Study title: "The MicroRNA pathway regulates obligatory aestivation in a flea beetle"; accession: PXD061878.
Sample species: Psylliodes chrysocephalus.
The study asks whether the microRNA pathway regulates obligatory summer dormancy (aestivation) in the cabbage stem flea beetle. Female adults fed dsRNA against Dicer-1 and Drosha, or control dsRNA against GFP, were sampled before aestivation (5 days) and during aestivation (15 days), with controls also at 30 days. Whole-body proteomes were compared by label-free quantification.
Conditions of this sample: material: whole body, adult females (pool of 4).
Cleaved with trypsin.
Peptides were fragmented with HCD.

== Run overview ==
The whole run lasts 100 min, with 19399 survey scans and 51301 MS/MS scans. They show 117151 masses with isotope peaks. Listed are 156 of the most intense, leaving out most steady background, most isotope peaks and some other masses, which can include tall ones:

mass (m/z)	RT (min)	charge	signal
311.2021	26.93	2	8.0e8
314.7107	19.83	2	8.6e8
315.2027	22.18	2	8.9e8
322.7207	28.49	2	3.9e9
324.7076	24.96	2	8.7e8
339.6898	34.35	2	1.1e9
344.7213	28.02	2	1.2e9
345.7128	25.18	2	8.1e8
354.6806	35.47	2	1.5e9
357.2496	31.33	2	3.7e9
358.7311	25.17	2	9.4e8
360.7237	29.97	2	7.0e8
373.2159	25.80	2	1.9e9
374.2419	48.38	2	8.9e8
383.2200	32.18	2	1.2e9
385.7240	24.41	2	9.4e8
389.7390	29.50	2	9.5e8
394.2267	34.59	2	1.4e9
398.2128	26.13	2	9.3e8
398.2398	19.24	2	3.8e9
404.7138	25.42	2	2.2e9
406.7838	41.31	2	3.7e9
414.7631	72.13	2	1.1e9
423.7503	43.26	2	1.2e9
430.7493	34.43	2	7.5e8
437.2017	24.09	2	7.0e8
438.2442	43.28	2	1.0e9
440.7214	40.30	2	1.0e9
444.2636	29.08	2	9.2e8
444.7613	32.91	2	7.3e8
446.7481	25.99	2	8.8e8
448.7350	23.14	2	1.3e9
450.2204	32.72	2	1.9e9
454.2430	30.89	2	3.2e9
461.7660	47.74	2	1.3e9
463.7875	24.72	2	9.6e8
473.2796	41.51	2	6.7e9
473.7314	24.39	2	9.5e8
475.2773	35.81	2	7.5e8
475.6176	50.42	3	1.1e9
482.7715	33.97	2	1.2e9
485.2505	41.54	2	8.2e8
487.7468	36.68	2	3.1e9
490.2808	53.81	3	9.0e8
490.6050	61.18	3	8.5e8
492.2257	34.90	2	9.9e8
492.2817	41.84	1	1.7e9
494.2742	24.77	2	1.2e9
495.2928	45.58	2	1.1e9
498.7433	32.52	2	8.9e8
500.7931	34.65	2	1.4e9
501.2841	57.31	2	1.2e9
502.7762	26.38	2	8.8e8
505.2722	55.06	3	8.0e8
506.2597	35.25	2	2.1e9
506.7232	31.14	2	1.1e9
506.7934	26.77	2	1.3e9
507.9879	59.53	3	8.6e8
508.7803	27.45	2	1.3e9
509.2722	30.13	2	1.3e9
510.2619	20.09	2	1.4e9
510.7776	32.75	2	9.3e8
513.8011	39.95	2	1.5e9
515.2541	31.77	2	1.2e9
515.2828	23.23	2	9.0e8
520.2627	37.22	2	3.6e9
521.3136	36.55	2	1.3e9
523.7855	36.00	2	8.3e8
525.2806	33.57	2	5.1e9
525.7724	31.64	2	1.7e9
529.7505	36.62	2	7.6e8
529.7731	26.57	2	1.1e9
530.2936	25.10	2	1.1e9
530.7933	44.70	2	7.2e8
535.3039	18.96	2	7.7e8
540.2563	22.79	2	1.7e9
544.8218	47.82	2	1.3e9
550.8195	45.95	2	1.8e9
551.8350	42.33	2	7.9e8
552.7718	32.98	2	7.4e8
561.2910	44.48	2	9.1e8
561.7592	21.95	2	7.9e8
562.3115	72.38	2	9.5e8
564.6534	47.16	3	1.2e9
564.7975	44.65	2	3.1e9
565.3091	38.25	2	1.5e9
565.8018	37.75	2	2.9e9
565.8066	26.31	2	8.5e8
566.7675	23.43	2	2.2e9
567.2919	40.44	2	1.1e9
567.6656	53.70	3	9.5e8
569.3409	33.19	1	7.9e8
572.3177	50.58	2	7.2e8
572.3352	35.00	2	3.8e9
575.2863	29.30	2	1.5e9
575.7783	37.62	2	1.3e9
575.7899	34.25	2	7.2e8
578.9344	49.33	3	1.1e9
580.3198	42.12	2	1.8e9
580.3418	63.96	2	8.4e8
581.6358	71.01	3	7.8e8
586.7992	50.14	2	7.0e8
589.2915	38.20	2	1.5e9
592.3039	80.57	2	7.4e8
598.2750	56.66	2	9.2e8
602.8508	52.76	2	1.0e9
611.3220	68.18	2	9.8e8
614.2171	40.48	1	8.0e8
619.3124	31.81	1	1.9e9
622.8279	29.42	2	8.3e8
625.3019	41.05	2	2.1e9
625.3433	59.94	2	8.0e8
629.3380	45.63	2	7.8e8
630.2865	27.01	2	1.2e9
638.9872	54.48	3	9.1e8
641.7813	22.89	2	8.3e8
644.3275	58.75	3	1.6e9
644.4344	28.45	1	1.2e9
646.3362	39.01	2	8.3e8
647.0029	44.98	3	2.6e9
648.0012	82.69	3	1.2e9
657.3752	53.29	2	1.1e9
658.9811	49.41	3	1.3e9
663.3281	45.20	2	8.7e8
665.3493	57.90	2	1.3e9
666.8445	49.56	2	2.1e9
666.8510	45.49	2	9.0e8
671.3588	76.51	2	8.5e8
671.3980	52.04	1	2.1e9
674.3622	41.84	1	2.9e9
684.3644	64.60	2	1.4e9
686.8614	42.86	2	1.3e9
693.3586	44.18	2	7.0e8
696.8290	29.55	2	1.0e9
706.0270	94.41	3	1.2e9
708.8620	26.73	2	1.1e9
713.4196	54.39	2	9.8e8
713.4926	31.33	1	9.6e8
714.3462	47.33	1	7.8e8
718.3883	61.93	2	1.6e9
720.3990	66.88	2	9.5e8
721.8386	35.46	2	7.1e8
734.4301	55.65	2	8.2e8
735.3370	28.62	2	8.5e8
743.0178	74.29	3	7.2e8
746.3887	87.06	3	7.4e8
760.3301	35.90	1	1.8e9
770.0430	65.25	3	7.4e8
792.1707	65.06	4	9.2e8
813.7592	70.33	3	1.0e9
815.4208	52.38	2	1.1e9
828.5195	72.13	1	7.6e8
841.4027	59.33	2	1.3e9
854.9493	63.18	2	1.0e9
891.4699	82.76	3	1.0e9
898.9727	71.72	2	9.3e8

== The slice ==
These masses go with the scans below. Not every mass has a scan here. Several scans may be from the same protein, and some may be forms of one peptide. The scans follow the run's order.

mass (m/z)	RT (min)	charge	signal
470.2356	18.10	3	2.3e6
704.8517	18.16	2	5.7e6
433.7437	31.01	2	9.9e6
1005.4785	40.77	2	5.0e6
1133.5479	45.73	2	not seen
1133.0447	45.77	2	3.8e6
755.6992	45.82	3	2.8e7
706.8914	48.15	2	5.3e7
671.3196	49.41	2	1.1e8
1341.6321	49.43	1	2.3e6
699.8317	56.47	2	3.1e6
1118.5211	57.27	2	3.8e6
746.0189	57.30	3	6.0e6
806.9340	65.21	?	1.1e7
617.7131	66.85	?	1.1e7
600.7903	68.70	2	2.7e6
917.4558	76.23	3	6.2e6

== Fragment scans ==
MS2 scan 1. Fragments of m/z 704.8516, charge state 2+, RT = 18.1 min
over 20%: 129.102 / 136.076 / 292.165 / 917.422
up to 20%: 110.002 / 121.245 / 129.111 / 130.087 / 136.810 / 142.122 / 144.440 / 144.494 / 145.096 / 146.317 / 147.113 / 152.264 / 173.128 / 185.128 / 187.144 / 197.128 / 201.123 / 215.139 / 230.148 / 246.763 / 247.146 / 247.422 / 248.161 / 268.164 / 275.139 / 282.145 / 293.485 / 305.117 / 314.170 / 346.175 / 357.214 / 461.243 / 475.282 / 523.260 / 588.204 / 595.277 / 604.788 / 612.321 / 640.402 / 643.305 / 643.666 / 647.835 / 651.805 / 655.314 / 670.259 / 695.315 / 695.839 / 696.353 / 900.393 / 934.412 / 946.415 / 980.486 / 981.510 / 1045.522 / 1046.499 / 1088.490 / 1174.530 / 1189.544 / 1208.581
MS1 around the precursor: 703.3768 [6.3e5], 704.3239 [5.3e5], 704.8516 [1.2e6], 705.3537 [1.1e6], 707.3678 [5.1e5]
ID: VTYKPDDDNLTK, probability 99%
Peak annotations:
mz,ion
129.102,y1-18
130.087,y1-17
136.076,imm Y
147.113,y1
173.128,a2
187.144,int(LT-28)
197.128,int(LT-18)
201.123,b2
215.139,int(LT)
230.148,y2-18
248.161,y2
292.165,int(YK)
346.175,b3-18
475.282,y4
523.260,y9^2
604.788,y10^2
655.314,y11^2
695.839,precursor-18^2
900.393,y8-17
917.422,y8
934.412,b8
1045.522,y9
1208.581,y10

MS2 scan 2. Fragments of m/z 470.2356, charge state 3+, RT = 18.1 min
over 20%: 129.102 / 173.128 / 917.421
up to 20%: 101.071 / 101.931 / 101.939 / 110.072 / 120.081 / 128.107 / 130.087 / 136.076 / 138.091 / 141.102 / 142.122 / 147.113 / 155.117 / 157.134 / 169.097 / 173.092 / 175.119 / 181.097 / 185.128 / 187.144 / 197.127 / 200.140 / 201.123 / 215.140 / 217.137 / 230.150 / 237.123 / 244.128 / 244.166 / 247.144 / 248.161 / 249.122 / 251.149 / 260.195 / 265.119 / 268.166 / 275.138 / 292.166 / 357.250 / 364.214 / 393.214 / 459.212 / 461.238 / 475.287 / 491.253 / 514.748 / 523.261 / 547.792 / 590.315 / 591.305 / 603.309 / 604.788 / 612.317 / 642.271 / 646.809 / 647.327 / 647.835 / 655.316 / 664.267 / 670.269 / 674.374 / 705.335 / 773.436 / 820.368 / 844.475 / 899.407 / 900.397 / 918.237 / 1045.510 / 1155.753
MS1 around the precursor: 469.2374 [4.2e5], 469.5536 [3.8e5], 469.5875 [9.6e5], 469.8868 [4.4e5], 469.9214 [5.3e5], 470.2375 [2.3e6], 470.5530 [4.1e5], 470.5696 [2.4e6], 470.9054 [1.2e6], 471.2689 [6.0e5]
Same neutral mass as scan 1, in a different charge state and at about the same time. Recurring here: scan 1's y1, y2, y4, y8, y9, y9^2, y10^2 and y11^2.
ID: VTYKPDDDNLTK, probability 99%
Peak annotations:
mz,ion
129.102,y1-18
130.087,y1-17
136.076,imm Y
147.113,y1
173.128,a2
187.144,int(LT-28)
197.127,int(LT-18)
201.123,b2
215.140,int(LT)
230.150,y2-18
237.123,int(TY-28)
248.161,y2
265.119,int(TY)
292.166,int(YK)
393.214,int(TYK)
459.212,y8^2
475.287,y4
514.748,y9-17^2
523.261,y9^2
590.315,y5
604.788,y10^2
646.809,y11-17^2
655.316,y11^2
670.269,int(PDDDNL)
705.335,y6
820.368,y7
899.407,y8-18
900.397,y8-17
917.421,y8
1045.510,y9

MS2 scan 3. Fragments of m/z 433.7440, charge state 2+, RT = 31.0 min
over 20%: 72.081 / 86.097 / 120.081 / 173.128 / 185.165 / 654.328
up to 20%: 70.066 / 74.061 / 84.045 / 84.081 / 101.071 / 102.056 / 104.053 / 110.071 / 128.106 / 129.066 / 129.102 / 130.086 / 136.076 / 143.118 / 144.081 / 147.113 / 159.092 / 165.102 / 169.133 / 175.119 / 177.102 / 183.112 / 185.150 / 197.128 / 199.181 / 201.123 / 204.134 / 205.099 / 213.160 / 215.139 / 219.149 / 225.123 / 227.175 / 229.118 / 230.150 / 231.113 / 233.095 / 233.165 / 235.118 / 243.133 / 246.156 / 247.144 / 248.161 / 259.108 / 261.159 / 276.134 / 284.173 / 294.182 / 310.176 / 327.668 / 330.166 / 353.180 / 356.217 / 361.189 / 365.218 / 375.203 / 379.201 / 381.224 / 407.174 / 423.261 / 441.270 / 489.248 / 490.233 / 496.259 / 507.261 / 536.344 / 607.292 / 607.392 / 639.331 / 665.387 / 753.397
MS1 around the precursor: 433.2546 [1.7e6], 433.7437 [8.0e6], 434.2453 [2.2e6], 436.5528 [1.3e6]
ID: LVFQMTK, probability 99%
Peak annotations:
mz,ion
72.081,imm V
74.061,imm T
84.045,imm Q-17
84.081,imm K-17
86.097,imm L/I
101.071,imm Q
104.053,imm M
120.081,imm F
129.102,y1-18
130.086,y1-17
147.113,y1
185.165,a2
205.099,int(MT-28)
213.160,b2
219.149,int(VF-28)
230.150,y2-18
233.095,int(MT)
247.144,int(VF)
248.161,y2
276.134,int(FQ)
327.668,y5^2
361.189,y3-18
375.203,int(VFQ)
379.201,y3
407.174,int(FQM)
489.248,y4-18
490.233,y4-17
507.261,y4
654.328,y5
753.397,y6
Probably co-isolated: TVELLYK [z=2] - b2 201.123, y2 310.176, b3 330.166, y3 423.261, y4 536.344, y5 665.387

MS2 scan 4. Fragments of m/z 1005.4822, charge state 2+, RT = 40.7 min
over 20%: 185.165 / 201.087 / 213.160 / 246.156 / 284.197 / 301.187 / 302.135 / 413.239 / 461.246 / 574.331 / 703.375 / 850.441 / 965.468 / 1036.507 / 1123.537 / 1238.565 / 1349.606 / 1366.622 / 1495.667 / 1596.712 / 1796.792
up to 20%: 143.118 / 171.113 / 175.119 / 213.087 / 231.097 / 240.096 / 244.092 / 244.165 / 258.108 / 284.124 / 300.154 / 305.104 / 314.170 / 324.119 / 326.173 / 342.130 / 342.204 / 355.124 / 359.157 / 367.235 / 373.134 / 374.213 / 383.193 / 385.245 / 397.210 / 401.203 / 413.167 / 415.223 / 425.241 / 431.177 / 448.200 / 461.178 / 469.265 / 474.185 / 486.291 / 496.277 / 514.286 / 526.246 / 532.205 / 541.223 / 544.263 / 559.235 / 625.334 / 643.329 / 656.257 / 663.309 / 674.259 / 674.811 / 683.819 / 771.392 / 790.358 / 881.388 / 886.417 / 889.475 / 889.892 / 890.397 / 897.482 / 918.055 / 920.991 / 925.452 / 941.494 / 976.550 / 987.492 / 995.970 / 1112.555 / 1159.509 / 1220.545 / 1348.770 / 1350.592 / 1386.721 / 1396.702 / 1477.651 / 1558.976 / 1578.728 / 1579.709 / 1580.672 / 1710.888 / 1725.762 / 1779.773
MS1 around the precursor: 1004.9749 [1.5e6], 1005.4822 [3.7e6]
ID: LVAETEQDSADFEISQAR picked at isotope +1, probability 99%
Peak annotations:
mz,ion
143.118,int(VA-28)
171.113,int(VA)
175.119,y1
185.165,a2
201.087,int(AE)
213.087,int(ET-18)
213.160,b2
231.097,int(ET)
240.096,int(EQ-18)
244.092,int(QD)
246.156,y2
258.108,int(EQ)
284.124,int(AET-18)
284.197,b3
300.154,int(VAE)
302.135,int(AET)
355.124,int(EQD-18)
359.157,int(TEQ)
373.134,int(EQD)
374.213,y3
385.245,a4
401.203,int(VAET)
413.239,b4
431.177,int(AETE)
461.246,y4
474.185,int(TEQD)
486.291,a5
496.277,b5-18
514.286,b5
574.331,y5
643.329,b6
674.811,y12-18^2
683.819,y12^2
703.375,y6
771.392,b7
850.441,y7
886.417,b8
889.892,y16-18^2
890.397,y16-18^2+i
965.468,y8
995.970,precursor-18^2
1036.507,y9
1123.537,y10
1159.509,b11
1220.545,y11-18
1238.565,y11
1349.606,y12-17
1366.622,y12
1477.651,y13-18
1495.667,y13
1596.712,y14
1725.762,y15
1779.773,y16-17
1796.792,y16

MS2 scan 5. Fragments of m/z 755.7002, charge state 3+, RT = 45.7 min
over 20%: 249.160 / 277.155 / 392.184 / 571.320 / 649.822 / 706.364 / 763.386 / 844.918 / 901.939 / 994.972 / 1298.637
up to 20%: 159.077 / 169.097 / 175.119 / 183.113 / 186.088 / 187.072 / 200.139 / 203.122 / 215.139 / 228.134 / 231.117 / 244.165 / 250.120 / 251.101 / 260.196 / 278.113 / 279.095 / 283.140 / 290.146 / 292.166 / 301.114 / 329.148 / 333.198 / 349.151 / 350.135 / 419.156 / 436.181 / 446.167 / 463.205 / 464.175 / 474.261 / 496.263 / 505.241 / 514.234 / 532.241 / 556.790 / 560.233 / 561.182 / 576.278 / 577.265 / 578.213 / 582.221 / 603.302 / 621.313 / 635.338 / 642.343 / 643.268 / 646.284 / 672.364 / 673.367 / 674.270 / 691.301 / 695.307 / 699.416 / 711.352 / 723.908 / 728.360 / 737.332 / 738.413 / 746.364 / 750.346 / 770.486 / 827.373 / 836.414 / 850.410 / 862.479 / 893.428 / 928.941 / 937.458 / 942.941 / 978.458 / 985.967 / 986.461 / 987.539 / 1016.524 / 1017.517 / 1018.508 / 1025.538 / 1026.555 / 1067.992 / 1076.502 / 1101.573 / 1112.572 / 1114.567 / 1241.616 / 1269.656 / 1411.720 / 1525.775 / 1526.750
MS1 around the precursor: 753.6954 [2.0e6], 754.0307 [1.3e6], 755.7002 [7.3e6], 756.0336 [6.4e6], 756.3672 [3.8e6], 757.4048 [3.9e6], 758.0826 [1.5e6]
ID: LYDANYNIGESYYKPALDR, probability 99%
Peak annotations:
mz,ion
159.077,int(DA-28)
169.097,int(PA)
175.119,y1
186.088,int(AN)
187.072,int(DA)
200.139,int(NI-28)
228.134,int(NI)
249.160,a2
250.120,int(NY-28)
251.101,int(SY)
277.155,b2
278.113,int(NY)
290.146,y2
292.166,int(YK)
301.114,int(DAN)
349.151,int(ANY)
350.135,int(YDA)
392.184,b3
464.175,int(YDAN)
505.241,int(NYNI)
556.790,y9^2
560.233,b5-17
571.320,y5
577.265,b5
621.313,y10^2
649.822,y11^2
699.416,y6
706.364,y12^2
763.386,y13^2
844.918,y14^2
862.479,y7
893.428,y15-17^2
901.939,y15^2
928.941,y16-17^2
937.458,y16^2
985.967,y17-18^2
986.461,y17-17^2
994.972,y17^2
1025.538,y8
1067.992,y18-17^2
1076.502,y18^2
1112.572,y9
1241.616,y10
1298.637,y11
1411.720,y12
1525.775,y13

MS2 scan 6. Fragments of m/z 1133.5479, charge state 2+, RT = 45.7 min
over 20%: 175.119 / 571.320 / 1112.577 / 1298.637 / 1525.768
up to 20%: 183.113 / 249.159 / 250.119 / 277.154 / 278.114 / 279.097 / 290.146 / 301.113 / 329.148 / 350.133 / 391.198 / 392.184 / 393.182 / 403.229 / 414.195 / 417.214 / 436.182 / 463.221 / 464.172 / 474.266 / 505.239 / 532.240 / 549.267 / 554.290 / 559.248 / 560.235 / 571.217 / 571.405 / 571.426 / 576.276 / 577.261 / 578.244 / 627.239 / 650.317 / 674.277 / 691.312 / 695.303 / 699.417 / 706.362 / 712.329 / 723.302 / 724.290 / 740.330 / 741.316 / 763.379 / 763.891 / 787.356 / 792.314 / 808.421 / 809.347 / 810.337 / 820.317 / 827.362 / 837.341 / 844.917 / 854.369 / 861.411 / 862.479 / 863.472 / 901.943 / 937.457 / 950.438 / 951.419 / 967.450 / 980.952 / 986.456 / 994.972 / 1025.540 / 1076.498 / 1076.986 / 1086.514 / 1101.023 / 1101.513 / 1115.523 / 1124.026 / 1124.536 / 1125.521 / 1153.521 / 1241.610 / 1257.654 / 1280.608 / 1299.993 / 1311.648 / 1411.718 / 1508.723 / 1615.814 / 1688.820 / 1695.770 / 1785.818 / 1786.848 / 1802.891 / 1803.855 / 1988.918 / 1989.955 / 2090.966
ID: LYDANYNIGESYYKPALDR picked at isotope +1, probability 99%
Peak annotations:
mz,ion
175.119,y1
249.159,a2
250.119,int(NY-28)
277.154,b2
278.114,int(NY)
279.097,int(YD)
290.146,y2
301.113,int(DAN)
350.133,int(YDA)
391.198,int(YNI)
392.184,b3
403.229,y3
414.195,int(NIGE)
463.221,b4
474.266,y4
505.239,int(NYNI)
549.267,a5
554.290,y5-17
559.248,b5-18
560.235,b5-17
571.320,y5
577.261,b5
699.417,y6
706.362,y12^2
712.329,a6
723.302,b6-17
740.330,b6
763.379,y13^2
837.341,b7-17
844.917,y14^2
854.369,b7
862.479,y7
901.943,y15^2
937.457,y16^2
950.438,b8-17
967.450,b8
986.456,y17-17^2
994.972,y17^2
1025.540,y8
1076.498,y18^2
1112.577,y9
1124.026,precursor-18^2
1124.536,precursor-17^2
1125.521,a10
1153.521,b10
1241.610,y10
1280.608,y11-18
1298.637,y11
1411.718,y12
1508.723,y13-17
1525.768,y13
1688.820,y14
1785.818,y15-17
1802.891,y15
1988.918,y17
2090.966,b18

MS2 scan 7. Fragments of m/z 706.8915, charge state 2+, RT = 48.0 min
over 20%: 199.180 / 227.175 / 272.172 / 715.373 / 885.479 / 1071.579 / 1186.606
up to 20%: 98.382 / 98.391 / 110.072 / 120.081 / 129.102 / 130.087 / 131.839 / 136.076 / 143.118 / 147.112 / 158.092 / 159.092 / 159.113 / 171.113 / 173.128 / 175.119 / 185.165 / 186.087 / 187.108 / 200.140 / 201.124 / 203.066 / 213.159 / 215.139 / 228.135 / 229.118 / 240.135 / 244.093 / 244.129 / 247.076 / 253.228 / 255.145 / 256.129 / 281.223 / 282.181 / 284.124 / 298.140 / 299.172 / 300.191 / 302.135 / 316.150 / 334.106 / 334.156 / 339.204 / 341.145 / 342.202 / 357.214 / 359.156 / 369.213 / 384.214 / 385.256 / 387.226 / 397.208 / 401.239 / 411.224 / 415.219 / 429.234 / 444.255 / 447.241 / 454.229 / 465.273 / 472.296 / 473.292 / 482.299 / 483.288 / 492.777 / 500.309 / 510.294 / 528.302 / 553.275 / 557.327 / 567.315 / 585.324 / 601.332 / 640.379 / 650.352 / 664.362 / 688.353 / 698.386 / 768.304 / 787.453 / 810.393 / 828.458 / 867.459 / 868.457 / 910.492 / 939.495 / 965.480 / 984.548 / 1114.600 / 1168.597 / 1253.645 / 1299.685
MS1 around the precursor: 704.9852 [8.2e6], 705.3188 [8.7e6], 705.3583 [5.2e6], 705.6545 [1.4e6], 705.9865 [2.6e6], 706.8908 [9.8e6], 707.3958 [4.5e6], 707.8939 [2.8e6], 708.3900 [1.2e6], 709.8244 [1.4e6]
ID: ILDSVGINESLPR, probability 99%
Peak annotations:
mz,ion
143.118,int(GI-28)
158.092,y1-17
159.113,int(SV-28)
171.113,int(GI)
173.128,int(SL-28)
175.119,y1
187.108,int(SV)
199.180,a2
200.140,int(IN-28)
201.124,int(SL)
203.066,int(DS)
227.175,b2
228.135,int(IN)
229.118,int(LD)
244.093,int(NE)
244.129,int(SVG)
255.145,y2-17
272.172,y2
284.124,int(DSV-18)
298.140,int(LDS-18)
302.135,int(DSV)
316.150,int(LDS)
342.202,b3
357.214,int(SVGI)
359.156,int(DSVG)
385.256,y3
401.239,a4
411.224,b4-18
415.219,int(LDSV)
429.234,b4
492.777,y9^2
500.309,a5
510.294,b5-18
528.302,b5
557.327,a6
567.315,b6-18
585.324,b6
601.332,y5
650.352,y12^2
715.373,y6
828.458,y7
868.457,y8-17
885.479,y8
984.548,y9
1071.579,y10
1168.597,y11-18
1186.606,y11
1299.685,y12

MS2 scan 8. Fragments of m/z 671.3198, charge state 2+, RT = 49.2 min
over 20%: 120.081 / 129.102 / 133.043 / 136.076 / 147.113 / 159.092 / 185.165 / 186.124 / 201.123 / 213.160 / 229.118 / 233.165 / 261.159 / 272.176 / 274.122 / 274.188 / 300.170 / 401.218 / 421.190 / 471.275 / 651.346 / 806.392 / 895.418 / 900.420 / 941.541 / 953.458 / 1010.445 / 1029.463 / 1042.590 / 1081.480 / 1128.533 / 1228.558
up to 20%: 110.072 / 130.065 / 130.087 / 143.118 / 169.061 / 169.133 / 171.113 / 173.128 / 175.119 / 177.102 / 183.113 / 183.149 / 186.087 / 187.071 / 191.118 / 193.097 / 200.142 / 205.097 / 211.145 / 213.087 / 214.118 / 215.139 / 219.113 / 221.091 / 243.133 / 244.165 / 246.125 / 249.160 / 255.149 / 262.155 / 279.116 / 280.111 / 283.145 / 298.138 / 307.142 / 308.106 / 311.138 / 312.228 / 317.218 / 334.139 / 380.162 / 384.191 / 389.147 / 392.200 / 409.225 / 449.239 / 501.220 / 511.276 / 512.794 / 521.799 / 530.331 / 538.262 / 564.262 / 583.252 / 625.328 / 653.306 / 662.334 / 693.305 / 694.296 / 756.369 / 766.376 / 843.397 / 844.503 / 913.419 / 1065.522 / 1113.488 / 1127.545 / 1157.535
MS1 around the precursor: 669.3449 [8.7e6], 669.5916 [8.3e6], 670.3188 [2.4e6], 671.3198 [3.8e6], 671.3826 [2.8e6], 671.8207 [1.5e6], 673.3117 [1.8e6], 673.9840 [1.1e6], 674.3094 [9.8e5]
ID: IFADEDLEFSR, probability 99%
Peak annotations:
mz,ion
120.081,imm F
175.119,y1
233.165,a2
261.159,b2
262.155,y2
334.139,int(FAD)
392.200,y3-17
409.225,y3
538.262,y4
651.346,y5
766.376,y6
895.418,y7
1010.445,y8
1081.480,y9
1228.558,y10

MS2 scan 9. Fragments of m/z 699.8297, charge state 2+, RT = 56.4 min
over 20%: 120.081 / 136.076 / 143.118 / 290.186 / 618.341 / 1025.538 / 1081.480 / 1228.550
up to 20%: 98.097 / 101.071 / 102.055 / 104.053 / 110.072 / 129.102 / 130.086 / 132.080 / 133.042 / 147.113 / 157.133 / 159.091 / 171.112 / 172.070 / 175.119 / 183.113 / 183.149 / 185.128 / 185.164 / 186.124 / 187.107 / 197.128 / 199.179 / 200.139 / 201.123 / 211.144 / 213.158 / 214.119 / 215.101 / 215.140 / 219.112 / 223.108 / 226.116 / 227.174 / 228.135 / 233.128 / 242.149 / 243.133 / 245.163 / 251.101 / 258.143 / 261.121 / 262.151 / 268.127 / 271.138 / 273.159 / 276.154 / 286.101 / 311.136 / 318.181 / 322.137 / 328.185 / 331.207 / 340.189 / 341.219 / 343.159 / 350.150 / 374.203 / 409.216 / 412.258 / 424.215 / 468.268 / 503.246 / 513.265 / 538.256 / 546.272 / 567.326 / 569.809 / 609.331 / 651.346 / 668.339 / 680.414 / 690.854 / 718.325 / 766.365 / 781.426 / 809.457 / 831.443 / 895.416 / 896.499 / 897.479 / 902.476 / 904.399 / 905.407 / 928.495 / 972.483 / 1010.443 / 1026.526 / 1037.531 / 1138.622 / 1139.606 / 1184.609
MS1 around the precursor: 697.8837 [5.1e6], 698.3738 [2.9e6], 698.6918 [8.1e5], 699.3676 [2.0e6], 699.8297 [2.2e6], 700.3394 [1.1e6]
Compared with scan 8, this peptide measures about 57.02 Da heavier. Shared peaks include scan 8's y2, y3, y4, y5, y7, y8, y9 and y10. Moved by the same mass: that scan's b2 to 318.181.
ID: (+57.02)-IFADEDLEFSR, probability 80% or something unlisted, probability 20%
Peak annotations:
mz,ion
102.055,imm E
120.081,imm F
143.118,a1
171.112,b1
175.119,y1
262.151,y2
290.186,a2
318.181,b2
409.216,y3
538.256,y4
651.346,y5
895.416,y7
1010.443,y8
1081.480,y9
1228.550,y10

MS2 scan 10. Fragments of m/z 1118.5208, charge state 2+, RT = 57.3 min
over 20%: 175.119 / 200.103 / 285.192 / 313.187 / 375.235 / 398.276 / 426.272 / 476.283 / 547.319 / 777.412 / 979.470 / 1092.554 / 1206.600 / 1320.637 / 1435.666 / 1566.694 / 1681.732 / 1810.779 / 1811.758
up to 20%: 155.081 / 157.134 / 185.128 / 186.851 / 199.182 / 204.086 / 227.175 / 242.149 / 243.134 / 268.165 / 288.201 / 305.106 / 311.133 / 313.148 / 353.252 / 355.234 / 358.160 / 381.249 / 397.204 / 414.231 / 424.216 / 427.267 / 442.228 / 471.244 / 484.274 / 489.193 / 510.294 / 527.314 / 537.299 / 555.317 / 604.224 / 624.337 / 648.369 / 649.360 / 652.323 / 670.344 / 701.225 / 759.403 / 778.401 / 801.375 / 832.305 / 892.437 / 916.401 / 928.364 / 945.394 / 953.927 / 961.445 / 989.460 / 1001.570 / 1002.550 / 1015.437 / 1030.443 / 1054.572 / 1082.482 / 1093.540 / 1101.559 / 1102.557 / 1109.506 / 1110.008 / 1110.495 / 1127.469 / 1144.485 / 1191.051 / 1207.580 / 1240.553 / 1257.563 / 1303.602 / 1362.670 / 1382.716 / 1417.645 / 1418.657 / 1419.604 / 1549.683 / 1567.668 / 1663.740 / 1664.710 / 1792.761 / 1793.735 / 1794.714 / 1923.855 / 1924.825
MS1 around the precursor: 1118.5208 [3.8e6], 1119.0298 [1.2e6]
ID: AGALLEDMDNNISDETATSIR, probability 99%
Peak annotations:
mz,ion
157.134,int(AL-28)
175.119,y1
185.128,int(AL)
199.182,int(LL-28)
200.103,b3
227.175,int(LL)
242.149,int(GAL)
243.134,int(LE)
285.192,a4
288.201,y2
313.187,b4
355.234,int(GALL)
358.160,int(LED)
375.235,y3
398.276,a5
426.272,b5
471.244,int(LLED)
476.283,y4
537.299,b6-18
547.319,y5
555.317,b6
648.369,y6
652.323,b7-18
670.344,b7
759.403,y7-18
777.412,y7
801.375,b8
892.437,y8
916.401,b9
953.927,y17-17^2
979.470,y9
1030.443,b10
1092.554,y10
1109.506,precursor-18^2
1110.008,precursor-17^2
1127.469,b11-17
1144.485,b11
1206.600,y11
1240.553,b12-17
1257.563,b12
1303.602,y12-17
1320.637,y12
1417.645,y13-18
1435.666,y13
1549.683,y14-17
1566.694,y14
1663.740,y15-18
1664.710,y15-17
1681.732,y15
1792.761,y16-18
1793.735,y16-17
1810.779,y16
1923.855,y17

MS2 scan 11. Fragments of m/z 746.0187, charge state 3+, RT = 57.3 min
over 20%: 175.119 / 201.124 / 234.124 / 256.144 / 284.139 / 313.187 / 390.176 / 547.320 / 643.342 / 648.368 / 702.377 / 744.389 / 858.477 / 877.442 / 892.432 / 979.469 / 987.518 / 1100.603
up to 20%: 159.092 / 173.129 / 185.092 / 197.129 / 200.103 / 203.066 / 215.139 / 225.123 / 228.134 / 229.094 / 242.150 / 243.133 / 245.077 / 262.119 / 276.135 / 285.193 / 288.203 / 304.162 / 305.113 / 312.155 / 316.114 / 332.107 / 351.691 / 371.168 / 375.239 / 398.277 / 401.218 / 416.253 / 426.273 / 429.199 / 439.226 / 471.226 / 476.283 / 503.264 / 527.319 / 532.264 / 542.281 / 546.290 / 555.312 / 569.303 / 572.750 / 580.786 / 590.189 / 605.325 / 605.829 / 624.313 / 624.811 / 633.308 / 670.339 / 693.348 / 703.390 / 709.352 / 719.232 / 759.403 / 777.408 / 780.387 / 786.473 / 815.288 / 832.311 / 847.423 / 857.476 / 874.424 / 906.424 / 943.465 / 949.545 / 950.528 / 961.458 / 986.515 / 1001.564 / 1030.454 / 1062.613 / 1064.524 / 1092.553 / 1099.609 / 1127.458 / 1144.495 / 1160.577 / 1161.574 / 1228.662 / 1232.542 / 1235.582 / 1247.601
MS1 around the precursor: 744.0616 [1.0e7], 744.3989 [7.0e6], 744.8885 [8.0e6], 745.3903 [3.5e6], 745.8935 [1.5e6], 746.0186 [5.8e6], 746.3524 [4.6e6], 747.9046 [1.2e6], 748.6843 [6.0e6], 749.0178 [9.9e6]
Same neutral mass as scan 10, in a different charge state and at about the same time. Shared peaks include scan 10's y3, y4, y5, y6, y7, y8, y9 and y10.
ID: AGALLEDMDNNISDETATSIR, probability 99%
Peak annotations:
mz,ion
175.119,y1
200.103,b3
242.150,int(GAL)
285.193,a4
288.203,y2
313.187,b4
332.107,int(SDE)
375.239,y3
398.277,a5
426.273,b5
476.283,y4
527.319,a6
547.320,y5
555.312,b6
648.368,y6
670.339,b7
759.403,y7-18
777.408,y7
874.424,y8-18
892.432,y8
961.458,y9-18
979.469,y9
1030.454,b10
1092.553,y10
1127.458,b11-17
1144.495,b11

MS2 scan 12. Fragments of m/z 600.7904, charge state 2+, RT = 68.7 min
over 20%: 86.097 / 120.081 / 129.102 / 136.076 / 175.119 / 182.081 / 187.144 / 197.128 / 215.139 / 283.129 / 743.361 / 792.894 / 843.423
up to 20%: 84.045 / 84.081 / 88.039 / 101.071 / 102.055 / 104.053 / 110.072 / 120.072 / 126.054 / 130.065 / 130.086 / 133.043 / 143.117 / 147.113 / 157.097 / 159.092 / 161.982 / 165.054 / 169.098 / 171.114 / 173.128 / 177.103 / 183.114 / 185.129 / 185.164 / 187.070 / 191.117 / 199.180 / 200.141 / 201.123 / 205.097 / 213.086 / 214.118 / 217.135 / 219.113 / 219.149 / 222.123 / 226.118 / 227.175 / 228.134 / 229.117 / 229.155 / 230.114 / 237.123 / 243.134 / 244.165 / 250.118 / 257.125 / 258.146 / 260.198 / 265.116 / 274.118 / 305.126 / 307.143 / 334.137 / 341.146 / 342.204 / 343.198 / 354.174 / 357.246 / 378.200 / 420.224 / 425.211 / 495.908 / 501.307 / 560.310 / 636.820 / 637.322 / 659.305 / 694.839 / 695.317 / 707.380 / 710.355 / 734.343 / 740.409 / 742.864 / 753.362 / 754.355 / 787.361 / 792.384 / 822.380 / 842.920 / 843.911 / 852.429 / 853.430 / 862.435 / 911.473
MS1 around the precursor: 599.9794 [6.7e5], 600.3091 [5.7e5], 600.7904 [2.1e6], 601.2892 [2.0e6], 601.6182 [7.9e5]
ID: no confident match

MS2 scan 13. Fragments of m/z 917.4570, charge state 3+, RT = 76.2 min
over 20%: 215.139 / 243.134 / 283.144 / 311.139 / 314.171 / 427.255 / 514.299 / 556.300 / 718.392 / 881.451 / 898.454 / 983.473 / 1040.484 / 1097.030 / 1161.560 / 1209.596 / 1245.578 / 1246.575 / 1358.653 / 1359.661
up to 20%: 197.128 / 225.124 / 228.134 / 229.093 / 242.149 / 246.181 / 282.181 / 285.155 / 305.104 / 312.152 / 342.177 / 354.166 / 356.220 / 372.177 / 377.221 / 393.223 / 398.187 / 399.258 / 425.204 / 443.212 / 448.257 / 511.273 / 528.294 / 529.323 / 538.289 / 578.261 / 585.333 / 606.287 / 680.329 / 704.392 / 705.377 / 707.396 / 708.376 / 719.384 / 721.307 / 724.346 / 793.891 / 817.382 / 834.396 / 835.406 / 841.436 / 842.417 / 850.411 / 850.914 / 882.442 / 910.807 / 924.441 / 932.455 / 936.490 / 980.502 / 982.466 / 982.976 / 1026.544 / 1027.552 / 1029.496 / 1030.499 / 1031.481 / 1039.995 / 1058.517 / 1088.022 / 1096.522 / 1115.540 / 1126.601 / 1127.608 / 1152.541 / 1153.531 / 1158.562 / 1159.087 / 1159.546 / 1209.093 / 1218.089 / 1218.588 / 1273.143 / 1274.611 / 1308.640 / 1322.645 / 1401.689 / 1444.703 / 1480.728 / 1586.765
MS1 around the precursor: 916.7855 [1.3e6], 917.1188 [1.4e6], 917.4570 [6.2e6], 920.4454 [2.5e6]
ID: ISRAGALLEDMDNNISDETATSIRR picked at isotope +2, probability 45% or something unlisted, probability 55%
Peak annotations:
mz,ion
514.299,y4-17
842.417,b16-17^2
850.914,b16^2
1026.544,b10
1027.552,b10+i
1031.481,y18-18^2
1040.484,y18^2
1088.022,y19-18^2
1097.030,y19^2
1152.541,y21-17^2
1209.596,b23^2
1274.611,y23^2

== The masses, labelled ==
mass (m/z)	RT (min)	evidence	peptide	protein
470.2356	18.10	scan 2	VTYKPDDDNLTK	Uncharacterized protein (A0A9P0GKL5)
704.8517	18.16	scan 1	VTYKPDDDNLTK	Uncharacterized protein (A0A9P0GKL5)
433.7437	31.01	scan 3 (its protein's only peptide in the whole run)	LVFQMTK	Sphingomyelin phosphodiesterase (A0A9P0GBJ2) (rests on one peptide)
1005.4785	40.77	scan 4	LVAETEQDSADFEISQAR picked at isotope +1	Uncharacterized protein (A0A9P0GKL5)
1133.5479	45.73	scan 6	LYDANYNIGESYYKPALDR picked at isotope +1	Uncharacterized protein (A0A9P0GKL5)
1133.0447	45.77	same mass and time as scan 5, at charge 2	LYDANYNIGESYYKPALDR	Uncharacterized protein (A0A9P0GKL5)
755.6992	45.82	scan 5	LYDANYNIGESYYKPALDR	Uncharacterized protein (A0A9P0GKL5)
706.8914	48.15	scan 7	ILDSVGINESLPR	Uncharacterized protein (A0A9P0GKL5)
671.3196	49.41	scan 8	IFADEDLEFSR	Uncharacterized protein (A0A9P0GKL5)
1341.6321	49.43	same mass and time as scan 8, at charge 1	IFADEDLEFSR	Uncharacterized protein (A0A9P0GKL5)
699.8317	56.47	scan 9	(+57.02)-IFADEDLEFSR (uncertain)	Uncharacterized protein (A0A9P0GKL5), if the peptide is right
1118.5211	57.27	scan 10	AGALLEDMDNNISDETATSIR	Uncharacterized protein (A0A9P0GKL5)
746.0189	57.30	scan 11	AGALLEDMDNNISDETATSIR	Uncharacterized protein (A0A9P0GKL5)
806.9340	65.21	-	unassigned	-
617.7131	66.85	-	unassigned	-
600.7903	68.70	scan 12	unassigned	-
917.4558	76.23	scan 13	ISRAGALLEDMDNNISDETATSIRR picked at isotope +2 (only a guess)	Uncharacterized protein (A0A9P0GKL5), if the peptide is right

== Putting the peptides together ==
- Scans 1, 2, 4, 5, 6, 7, 8, 10 and 11: 6 peptides of Uncharacterized protein (PSYICH_LOCUS12260, A0A9P0GKL5). These scans cover residues 15-33, 81-91, 114-134, 169-181, 197-208 and 276-293 of its 312 residues. Scans 9 and 13 may belong here too.